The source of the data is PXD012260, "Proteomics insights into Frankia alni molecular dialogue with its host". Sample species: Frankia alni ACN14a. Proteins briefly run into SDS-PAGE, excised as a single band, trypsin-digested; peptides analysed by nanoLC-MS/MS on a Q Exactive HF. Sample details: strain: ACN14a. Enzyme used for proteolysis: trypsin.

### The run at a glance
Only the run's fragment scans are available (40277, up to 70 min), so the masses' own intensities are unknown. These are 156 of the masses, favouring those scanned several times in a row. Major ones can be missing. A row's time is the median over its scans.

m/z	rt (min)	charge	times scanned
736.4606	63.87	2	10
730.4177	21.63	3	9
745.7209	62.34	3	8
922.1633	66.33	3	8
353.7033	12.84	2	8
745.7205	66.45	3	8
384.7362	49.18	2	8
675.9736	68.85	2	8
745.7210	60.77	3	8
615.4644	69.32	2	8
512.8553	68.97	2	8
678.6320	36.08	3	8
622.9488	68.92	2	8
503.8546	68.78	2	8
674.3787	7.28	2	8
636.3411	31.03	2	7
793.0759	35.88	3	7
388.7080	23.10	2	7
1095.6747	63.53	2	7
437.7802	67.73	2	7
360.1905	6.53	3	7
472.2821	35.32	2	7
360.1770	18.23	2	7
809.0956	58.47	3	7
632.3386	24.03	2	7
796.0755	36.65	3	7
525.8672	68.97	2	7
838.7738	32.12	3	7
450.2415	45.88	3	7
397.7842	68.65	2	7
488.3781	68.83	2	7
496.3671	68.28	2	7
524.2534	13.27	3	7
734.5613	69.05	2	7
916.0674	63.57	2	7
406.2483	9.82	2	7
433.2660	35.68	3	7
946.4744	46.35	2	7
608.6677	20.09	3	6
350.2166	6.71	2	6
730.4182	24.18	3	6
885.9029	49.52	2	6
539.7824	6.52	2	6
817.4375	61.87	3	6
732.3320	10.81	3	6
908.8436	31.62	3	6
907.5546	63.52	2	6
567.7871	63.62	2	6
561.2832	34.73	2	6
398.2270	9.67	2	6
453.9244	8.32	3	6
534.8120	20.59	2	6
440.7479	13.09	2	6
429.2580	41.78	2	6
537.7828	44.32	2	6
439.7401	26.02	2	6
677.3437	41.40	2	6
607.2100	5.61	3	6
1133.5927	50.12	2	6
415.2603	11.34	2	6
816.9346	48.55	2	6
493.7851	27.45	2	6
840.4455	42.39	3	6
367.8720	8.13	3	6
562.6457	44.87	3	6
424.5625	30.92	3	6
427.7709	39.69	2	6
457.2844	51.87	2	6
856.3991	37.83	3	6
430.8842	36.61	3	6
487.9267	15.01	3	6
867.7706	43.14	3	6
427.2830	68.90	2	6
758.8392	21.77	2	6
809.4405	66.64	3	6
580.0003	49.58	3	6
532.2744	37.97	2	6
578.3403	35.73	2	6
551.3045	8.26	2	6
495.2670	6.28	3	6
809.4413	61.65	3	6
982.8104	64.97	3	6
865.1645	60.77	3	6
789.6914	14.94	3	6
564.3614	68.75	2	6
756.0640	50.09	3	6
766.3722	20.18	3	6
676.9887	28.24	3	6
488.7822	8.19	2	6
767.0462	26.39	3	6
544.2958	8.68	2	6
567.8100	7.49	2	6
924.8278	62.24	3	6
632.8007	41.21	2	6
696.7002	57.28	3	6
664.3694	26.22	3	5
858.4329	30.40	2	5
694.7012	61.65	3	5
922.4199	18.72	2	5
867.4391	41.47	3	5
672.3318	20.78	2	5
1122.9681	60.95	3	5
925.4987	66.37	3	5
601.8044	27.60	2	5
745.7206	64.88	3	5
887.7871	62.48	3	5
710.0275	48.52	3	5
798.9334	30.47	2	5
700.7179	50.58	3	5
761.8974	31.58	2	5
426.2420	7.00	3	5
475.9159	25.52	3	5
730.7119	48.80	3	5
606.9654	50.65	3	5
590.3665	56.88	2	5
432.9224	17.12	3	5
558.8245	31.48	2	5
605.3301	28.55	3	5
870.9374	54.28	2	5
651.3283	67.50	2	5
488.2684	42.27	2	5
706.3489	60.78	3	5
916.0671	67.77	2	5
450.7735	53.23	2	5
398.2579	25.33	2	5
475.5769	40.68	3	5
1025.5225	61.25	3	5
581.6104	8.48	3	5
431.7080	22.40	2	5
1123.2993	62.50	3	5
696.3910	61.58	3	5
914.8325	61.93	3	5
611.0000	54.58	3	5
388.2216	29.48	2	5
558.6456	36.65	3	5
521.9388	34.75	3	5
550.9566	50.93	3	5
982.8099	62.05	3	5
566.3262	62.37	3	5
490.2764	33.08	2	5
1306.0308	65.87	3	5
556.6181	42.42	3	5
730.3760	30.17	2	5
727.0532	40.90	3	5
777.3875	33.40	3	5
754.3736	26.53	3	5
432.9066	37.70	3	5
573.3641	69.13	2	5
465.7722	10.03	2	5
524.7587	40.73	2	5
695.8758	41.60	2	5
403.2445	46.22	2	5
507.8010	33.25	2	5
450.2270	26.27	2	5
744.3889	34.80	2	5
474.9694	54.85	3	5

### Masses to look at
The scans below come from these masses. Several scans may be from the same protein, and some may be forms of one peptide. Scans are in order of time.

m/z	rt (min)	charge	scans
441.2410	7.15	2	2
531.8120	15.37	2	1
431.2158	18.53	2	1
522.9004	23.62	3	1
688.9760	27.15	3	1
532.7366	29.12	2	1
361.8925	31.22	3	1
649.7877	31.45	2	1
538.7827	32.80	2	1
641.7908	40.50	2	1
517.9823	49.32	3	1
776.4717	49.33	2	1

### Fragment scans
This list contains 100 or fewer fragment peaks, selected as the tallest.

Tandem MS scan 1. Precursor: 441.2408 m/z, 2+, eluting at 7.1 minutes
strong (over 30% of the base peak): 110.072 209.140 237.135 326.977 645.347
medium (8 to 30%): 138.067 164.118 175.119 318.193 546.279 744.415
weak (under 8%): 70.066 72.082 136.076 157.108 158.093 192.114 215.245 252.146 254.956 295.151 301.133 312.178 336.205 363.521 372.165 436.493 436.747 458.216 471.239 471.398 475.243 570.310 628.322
Call: HVVAYHR
Certainty: almost certain, 99%
Other possibilities: none in contention
Annotated peaks:
  209.140 a2
  110.072 immonium H
  645.347 y5
  237.135 b2
  175.119 y1
  546.279 y4
  744.415 y6
  318.193 b3-H2O
  628.322 y5-NH3
  475.243 y3
  312.178 y2
  295.151 y2-NH3
  336.205 b3
  72.082 immonium V
  301.133 internal YH
  136.076 immonium Y
  158.093 y1-NH3
  458.216 y3-NH3
  372.165 internal AYH
  570.310 b5
  157.108 y1-H2O

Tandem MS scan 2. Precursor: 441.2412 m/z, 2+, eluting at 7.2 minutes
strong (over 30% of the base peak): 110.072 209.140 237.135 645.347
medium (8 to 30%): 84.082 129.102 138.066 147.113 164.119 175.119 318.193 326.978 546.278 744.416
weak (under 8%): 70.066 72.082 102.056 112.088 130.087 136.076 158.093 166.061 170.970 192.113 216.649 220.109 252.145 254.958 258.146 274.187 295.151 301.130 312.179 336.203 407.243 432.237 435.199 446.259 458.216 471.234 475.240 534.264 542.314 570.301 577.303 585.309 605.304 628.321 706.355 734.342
Same precursor as scan 1 and at about the same time. Shared peaks include scan 1's b3, b5, y1, y2, y3, y4, y5 and y6.
Call: HVVAYHR
Certainty: almost certain, 99%
Other possibilities: none in contention
Annotated peaks:
  209.140 a2
  110.072 immonium H
  645.347 y5
  237.135 b2
  175.119 y1
  744.416 y6
  546.278 y4
  318.193 b3-H2O
  295.151 y2-NH3
  475.240 y3
  312.179 y2
  628.321 y5-NH3
  432.237 p-H2O^2
  72.082 immonium V
  336.203 b3
  158.093 y1-NH3
  136.076 immonium Y
  458.216 y3-NH3
  570.301 b5
  112.088 immonium R-NH3
  301.130 internal YH
  471.234 internal VAYH
  407.243 b4

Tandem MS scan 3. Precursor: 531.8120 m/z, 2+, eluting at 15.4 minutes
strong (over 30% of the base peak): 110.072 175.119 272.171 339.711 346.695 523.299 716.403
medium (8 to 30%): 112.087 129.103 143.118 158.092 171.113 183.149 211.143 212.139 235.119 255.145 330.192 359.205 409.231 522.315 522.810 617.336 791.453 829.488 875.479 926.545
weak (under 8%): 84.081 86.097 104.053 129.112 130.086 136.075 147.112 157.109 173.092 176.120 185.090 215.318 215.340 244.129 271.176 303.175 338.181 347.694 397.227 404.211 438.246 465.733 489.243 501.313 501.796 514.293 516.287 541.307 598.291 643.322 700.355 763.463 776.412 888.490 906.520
Call: AVVDRLHPR
Certainty: almost certain, 99%
Other possibilities: none in contention
Annotated peaks:
  523.299 p-NH3^2
  272.171 y2
  110.072 immonium H
  339.711 y5^2
  175.119 y1
  791.453 b7
  143.118 a2
  255.145 y2-NH3
  171.113 b2
  522.810 p-H2O^2
  875.479 y7-NH3
  112.087 immonium R-NH3
  158.092 y1-NH3
  522.315 y4
  409.231 y3
  86.097 immonium L/I
  157.109 y1-H2O
  438.246 y7-NH3^2
  776.412 y6-NH3
  763.463 a7
  541.307 b5
  176.120 y1 iso1
  397.227 y6^2
Likely co-fragmented peptide: HPLVTAAQAR, 2+, precursor 532.30. Ions: b2 235.119, y5 516.287, y6 617.336, y7 716.403, y8 829.488, y9 926.545

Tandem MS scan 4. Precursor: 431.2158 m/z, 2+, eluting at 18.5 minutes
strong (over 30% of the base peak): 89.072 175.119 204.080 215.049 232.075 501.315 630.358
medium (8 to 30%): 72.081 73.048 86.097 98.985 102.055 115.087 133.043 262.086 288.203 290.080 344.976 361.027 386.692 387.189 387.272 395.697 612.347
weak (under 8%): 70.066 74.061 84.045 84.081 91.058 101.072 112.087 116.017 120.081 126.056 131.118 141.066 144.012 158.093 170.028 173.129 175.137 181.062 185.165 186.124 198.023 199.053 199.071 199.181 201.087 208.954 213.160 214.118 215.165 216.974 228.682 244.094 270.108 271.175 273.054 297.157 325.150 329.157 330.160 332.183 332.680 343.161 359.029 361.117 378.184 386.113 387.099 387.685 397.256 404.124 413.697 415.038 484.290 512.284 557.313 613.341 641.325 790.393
Call: AC(+57.02)ENVLR
Certainty: almost certain, 99%
Other possibilities: none in contention
Annotated peaks:
  630.358 y5
  501.315 y4
  175.119 y1
  232.075 b2
  204.080 a2
  288.203 y2
  395.697 y6^2
  133.043 immonium C(cam)
  386.692 y6-H2O^2
  86.097 immonium L/I
  387.272 y3
  612.347 y5-H2O
  262.086 internal C(+57.02)E-CO
  387.189 y6-NH3^2
  290.080 internal C(+57.02)E
  102.055 immonium E
  72.081 immonium V
  271.175 y2-NH3
  343.161 internal ENV
  484.290 y4-NH3
  158.093 y1-NH3
  244.094 internal EN
  404.124 internal C(+57.02)EN
  790.393 y6
  185.165 internal VL-CO
  112.087 immonium R-NH3
  325.150 internal ENV-H2O
  361.117 b3
  84.045 immonium E-H2O
  213.160 internal VL
  386.113 internal C(+57.02)EN-H2O
  186.124 internal NV-CO
  214.118 internal NV

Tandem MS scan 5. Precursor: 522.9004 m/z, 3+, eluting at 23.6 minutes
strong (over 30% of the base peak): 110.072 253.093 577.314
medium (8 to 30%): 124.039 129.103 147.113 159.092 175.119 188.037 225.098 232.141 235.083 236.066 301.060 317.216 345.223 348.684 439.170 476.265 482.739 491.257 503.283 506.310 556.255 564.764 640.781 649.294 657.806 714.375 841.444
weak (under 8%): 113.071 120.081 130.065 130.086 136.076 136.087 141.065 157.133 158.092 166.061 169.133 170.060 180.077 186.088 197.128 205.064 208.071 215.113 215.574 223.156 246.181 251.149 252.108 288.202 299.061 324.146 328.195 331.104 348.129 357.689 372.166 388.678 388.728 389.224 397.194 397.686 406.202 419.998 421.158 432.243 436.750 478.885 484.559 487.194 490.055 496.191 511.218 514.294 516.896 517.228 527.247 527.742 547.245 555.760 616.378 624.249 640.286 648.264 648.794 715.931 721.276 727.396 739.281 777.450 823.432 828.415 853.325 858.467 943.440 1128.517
Call: DHWGQDNHTMIGR
Certainty: almost certain, 99%
Other possibilities: none in contention
Annotated peaks:
  253.093 b2
  110.072 immonium H
  577.314 y5
  175.119 y1
  476.265 y4
  225.098 a2
  564.764 y10^2
  649.294 y11-NH3^2
  159.092 immonium W
  232.141 y2
  235.083 b2-H2O
  556.255 y10-NH3^2
  439.170 b3
  657.806 y11^2
  345.223 y3
  348.684 y6-H2O^2
  714.375 y6
  943.440 y8
  158.092 y1-NH3
  252.108 internal NH
  357.689 y6^2
  739.281 b6
  828.415 y7
  853.325 b7
  517.228 p-NH3^3
  648.794 y11-H2O^2
  527.247 y9-H2O^2
  484.559 y12^3
  555.760 y10-H2O^2
  324.146 internal HW
  487.194 internal WGQD
  215.113 y2-NH3
  406.202 y7-NH3^2
  1128.517 y10
  721.276 b6-H2O
  516.896 p-H2O^3
  421.158 b3-H2O
  496.191 b4
  527.742 y9-NH3^2
  624.249 b5
  328.195 y3-NH3
  186.088 internal GQ
  372.166 internal WGQ

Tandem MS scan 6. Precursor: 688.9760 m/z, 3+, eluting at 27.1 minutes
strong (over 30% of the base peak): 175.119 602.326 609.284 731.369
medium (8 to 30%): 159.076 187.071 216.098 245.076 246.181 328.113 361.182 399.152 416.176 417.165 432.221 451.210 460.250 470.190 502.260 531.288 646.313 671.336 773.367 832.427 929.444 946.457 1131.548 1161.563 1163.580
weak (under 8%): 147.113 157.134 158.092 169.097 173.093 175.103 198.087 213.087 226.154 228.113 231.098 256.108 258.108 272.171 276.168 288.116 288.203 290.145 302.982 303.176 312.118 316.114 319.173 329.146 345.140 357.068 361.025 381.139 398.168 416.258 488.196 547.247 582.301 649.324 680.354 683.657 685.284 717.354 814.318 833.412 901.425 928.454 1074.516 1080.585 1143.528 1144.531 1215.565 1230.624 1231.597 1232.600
Call: no reliable match

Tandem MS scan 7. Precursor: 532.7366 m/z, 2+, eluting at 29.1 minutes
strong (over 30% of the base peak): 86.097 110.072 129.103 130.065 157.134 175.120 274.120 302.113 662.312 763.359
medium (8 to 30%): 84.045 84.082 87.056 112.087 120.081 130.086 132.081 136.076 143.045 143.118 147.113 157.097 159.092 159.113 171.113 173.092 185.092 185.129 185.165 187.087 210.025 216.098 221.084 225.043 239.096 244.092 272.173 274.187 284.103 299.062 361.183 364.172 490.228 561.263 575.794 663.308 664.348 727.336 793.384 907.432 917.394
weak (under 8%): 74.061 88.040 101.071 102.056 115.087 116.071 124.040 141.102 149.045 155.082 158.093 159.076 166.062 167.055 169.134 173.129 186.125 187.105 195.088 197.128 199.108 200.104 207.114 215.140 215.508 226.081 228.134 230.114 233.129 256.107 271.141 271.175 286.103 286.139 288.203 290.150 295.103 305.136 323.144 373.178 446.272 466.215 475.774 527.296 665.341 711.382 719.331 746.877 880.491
Call: DWTTAEADR
Certainty: almost certain, 99%
Other possibilities: none in contention
Annotated peaks:
  175.120 y1
  274.120 a2
  763.359 y7
  662.312 y6
  302.113 b2
  561.263 y5
  490.228 y4
  284.103 b2-H2O
  361.183 y3
  159.092 immonium W
  84.045 immonium E-H2O
  112.087 immonium R-NH3
  88.040 a1
  158.093 y1-NH3
  373.178 y7-H2O^2
  323.144 y6-NH3^2
  74.061 immonium T
  102.056 immonium E
  290.150 y2
  466.215 y8-H2O^2

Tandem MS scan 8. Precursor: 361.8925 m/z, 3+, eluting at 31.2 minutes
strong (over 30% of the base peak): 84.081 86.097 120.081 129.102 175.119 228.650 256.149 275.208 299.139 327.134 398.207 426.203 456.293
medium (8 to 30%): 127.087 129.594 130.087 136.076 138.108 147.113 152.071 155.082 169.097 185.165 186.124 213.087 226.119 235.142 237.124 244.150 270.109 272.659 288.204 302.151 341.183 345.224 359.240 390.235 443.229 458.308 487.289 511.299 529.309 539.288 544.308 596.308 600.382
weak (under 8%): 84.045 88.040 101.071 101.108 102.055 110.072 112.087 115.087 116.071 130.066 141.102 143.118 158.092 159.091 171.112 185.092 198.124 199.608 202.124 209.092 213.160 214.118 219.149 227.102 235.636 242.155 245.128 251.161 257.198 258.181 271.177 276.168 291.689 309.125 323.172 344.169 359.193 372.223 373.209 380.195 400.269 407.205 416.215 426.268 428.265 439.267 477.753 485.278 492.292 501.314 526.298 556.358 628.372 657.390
Call: GRTLTVPALR
Certainty: almost certain, 99%
Other possibilities: none in contention
Annotated peaks:
  86.097 immonium L/I
  456.293 y4
  175.119 y1
  228.650 y4^2
  511.299 b5-H2O
  359.240 y3
  529.309 b5
  288.204 y2
  600.382 a6
  158.092 b3^2
  501.314 a5
  628.372 b6
  439.267 y4-NH3
  271.177 y2-NH3
  112.087 immonium R-NH3
  428.265 b4
  400.269 a4

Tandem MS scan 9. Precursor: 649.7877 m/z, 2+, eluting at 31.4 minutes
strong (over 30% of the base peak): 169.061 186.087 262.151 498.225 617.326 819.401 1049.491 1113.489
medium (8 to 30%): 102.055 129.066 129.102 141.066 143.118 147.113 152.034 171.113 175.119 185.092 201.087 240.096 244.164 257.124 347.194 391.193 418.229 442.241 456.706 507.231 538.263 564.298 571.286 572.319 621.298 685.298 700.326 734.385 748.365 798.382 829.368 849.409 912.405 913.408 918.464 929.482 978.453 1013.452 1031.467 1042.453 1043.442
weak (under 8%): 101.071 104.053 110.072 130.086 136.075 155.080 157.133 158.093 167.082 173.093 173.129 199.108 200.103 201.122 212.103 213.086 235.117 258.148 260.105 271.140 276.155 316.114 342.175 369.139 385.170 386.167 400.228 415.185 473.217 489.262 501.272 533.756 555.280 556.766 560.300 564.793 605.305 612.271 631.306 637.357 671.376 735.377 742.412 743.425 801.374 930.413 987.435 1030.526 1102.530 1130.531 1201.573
Call: GQAEDLM(+15.99)FESR
Certainty: almost certain, 99%
Other possibilities: none in contention
Annotated peaks:
  186.087 b2
  169.061 b2-NH3
  1049.491 y9-CH4SO
  1113.489 y9
  262.151 y2
  913.408 y7
  257.124 b3
  849.409 y7-CH4SO
  538.263 y4
  175.119 y1
  1042.453 y8
  978.453 y8-CH4SO
  685.298 y5
  798.382 y6
  734.385 y6-CH4SO
  102.055 immonium E
  621.298 y5-CH4SO
  391.193 y3
  240.096 b3-NH3
  158.093 a2
  104.053 immonium M
  316.114 internal AED
  369.139 b4-NH3
  386.167 b4
  101.071 immonium Q
  612.271 y10-H2O^2

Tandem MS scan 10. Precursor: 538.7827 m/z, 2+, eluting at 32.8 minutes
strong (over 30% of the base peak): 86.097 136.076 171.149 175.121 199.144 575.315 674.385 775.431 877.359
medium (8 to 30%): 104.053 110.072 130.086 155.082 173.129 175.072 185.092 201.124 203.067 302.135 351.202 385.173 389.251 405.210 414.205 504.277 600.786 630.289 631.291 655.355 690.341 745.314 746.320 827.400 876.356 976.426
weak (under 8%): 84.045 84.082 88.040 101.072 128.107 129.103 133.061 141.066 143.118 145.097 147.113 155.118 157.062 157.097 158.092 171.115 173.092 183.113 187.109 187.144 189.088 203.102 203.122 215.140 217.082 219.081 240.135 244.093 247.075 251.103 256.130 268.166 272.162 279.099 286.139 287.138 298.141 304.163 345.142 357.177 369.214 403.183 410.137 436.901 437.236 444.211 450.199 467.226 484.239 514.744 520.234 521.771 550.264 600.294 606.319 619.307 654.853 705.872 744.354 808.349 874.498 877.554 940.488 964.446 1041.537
Call: SDVTVADTLR
Certainty: almost certain, 99%
Other possibilities: none in contention
Annotated peaks:
  775.431 y7
  575.315 y5
  86.097 immonium L/I
  175.121 y1
  674.385 y6
  203.067 b2
  389.251 y3
  385.173 b4-H2O
  504.277 y4
  302.135 b3
  175.072 a2
  874.498 y8
  286.139 internal VAD
  403.183 b4
  158.092 y1-NH3
  484.239 b5-H2O
  88.040 immonium D
  272.162 internal TVA
Likely co-fragmented peptide: TTTPGLTIHAVDTER, 3+, precursor 537.95. Ions: b2 203.102, y2 304.163, y3 405.210, y4 520.234, y5 619.307, y6 690.341, y7 827.400, y8 940.488, y9 1041.537

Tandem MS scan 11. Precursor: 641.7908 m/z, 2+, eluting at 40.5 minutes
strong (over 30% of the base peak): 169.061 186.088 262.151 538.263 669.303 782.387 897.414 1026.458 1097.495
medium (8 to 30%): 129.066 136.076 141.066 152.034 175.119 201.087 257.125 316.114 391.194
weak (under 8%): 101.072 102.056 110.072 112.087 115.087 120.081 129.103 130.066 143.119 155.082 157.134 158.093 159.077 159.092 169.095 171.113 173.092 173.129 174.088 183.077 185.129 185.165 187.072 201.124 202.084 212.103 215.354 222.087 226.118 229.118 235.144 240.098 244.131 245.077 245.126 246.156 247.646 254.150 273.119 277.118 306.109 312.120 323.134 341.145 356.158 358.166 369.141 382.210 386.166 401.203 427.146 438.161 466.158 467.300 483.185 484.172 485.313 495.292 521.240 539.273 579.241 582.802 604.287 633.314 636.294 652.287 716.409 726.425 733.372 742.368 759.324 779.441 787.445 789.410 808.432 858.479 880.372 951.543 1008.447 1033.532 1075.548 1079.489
Relative to scan 9, this peptide measures about 15.99 Da lighter. Shared peaks include that scan's b2, b3, b4, y1, y2, y3 and y4. Moved by the same mass: scan 9's y5 to 669.303, y6 to 782.387, y7 to 897.414, y8 to 1026.458, y9 to 1097.495.
Call: GQAEDLMFESR
Certainty: almost certain, 99%
Other possibilities: none in contention
Annotated peaks:
  186.088 b2
  1097.495 y9
  169.061 b2-NH3
  897.414 y7
  669.303 y5
  782.387 y6
  538.263 y4
  1026.458 y8
  262.151 y2
  257.125 b3
  175.119 y1
  391.194 y3
  316.114 internal AED
  201.087 internal AE
  240.098 b3-NH3
  158.093 a2
  1008.447 y8-H2O
  173.092 internal AE-CO
  245.126 y2-NH3
  101.072 immonium Q
  201.124 internal DL-CO
  369.141 b4-NH3
  120.081 immonium F
  112.087 immonium R-NH3
  1079.489 y9-H2O
  245.077 internal ED
  521.240 y4-NH3
  183.077 internal AE-H2O
  483.185 b5-H2O
  484.172 b5-NH3
  102.056 immonium E
  229.118 internal DL
  386.166 b4
  277.118 internal FE

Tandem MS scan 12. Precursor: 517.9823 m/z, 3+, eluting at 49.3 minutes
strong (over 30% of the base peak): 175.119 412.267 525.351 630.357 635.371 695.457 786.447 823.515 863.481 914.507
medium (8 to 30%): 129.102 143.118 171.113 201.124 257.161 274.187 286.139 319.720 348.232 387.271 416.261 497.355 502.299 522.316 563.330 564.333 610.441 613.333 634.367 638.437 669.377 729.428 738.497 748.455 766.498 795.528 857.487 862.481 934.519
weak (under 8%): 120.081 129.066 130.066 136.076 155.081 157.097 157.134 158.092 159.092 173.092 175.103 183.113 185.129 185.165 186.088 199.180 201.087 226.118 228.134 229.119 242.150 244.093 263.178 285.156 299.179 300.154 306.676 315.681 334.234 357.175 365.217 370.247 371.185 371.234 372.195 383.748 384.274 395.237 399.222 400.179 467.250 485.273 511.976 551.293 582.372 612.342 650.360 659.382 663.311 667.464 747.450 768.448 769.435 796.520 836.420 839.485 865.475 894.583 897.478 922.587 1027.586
Call: RAALILGAGVQDLVR
Certainty: almost certain, 99%
Other possibilities: none in contention
Annotated peaks:
  525.351 b5
  630.357 y5
  786.447 y7
  695.457 b7
  914.507 y9
  823.515 b9
  175.119 y1
  412.267 b4
  502.299 y4
  497.355 a5
  387.271 y3
  129.102 internal GV-CO
  638.437 b6
  729.428 y6
  613.333 y5-NH3
  857.487 y8
  348.232 b7^2
  610.441 a6
  766.498 b8
  274.187 y2
  257.161 y2-NH3
  738.497 a8
  319.720 b6^2
  201.124 internal DL-CO
  384.274 a4
  306.676 y5-H2O^2
  186.088 internal GAG
  229.119 internal DL
  157.097 internal GV
  894.583 a10
  1027.586 y10
  129.066 internal GA
  185.129 internal AL
  612.342 y5-H2O
  285.156 internal GVQ
  158.092 y1-NH3
  244.093 internal QD
  922.587 b10
  370.247 y3-NH3
  157.134 internal AL-CO
  357.175 internal QDL
  383.748 b8^2
  485.273 y4-NH3
  667.464 a7
  511.976 p-H2O^3
  228.134 internal VQ
  263.178 b5^2
  242.150 internal LGA
  395.237 b4-NH3
  365.217 y6^2
  315.681 y5^2
  897.478 y9-NH3
Likely co-fragmented peptide: VADLAFGLAR, 2+, precursor 516.80. Ions: b2 171.113, b3 286.139, b4 399.222, y4 416.261, y5 563.330, y6 634.367, y7 747.450, y8 862.481

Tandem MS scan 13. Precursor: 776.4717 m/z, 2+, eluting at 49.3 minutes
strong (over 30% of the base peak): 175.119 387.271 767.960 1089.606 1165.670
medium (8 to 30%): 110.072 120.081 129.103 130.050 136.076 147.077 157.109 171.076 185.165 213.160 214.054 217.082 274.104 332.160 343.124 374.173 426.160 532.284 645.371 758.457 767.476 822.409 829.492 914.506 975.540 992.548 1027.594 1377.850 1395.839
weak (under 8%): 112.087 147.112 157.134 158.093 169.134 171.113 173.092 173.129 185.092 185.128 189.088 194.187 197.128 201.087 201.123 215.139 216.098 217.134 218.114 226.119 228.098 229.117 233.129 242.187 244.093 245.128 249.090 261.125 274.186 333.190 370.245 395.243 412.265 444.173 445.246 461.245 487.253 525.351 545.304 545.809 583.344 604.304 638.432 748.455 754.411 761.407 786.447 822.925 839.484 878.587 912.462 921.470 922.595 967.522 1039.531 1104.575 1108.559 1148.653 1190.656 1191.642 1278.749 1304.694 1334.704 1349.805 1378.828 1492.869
The same neutral mass as scan 12, at another charge and at about the same time. Shared peaks include scan 12's b6, b10, y1, y2, y3, y7, y9 and y10.
Call: RAALILGAGVQDLVR
Certainty: almost certain, 99%
Other possibilities: none in contention
Annotated peaks:
  767.960 p-NH3^2
  175.119 y1
  387.271 y3
  1165.670 b12
  914.506 y9
  1027.594 y10
  767.476 p-H2O^2
  1395.839 y14
  157.109 y1-H2O
  1278.749 b13
  525.351 b5
  839.484 y8-H2O
  274.186 y2
  158.093 y1-NH3
  1378.828 y14-NH3
  1148.653 b12-NH3
  112.087 immonium R-NH3
  922.595 b10
  638.432 b6
  412.265 b4
  370.245 y3-NH3
  583.344 b12^2
  786.447 y7
  395.243 b4-NH3
Likely co-fragmented peptide: TDGSTPYALIAQASR, 2+, precursor 775.89. Ions: b2 217.082, b3 274.104, y3 333.190, y4 461.245, y5 532.284, y6 645.371, y7 758.457, y8 829.492, y9 992.548, y10 1089.606, y11 1190.656, y13 1334.704

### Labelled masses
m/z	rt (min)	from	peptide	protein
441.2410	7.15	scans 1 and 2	HVVAYHR	fppS
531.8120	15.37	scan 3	AVVDRLHPR	fppS
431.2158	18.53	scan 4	AC(+57.02)ENVLR	fppS
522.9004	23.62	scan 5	DHWGQDNHTMIGR	Uncharacterized protein (Q0RKZ2)
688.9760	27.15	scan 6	unknown	-
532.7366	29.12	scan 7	DWTTAEADR	fppS
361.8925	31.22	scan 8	GRTLTVPALR	fppS
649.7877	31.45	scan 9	GQAEDLM(+15.99)FESR	fppS
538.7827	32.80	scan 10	SDVTVADTLR	fppS
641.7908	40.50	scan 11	GQAEDLMFESR	fppS
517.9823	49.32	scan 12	RAALILGAGVQDLVR	fppS
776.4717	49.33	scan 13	RAALILGAGVQDLVR	fppS

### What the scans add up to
- Scans 1, 2, 3, 4, 7, 8, 9, 10, 11, 12 and 13: 8 peptides of Geranylgeranyl pyrophosphate synthetase (GGPP synthetase) (GGPPSASE) (Geranylgeranyl diphosphate synthase) (fppS, Q0RQT4). These scans cover residues 12-30, 33-39, 143-178, 296-304 and 308-314 of its 338 residues.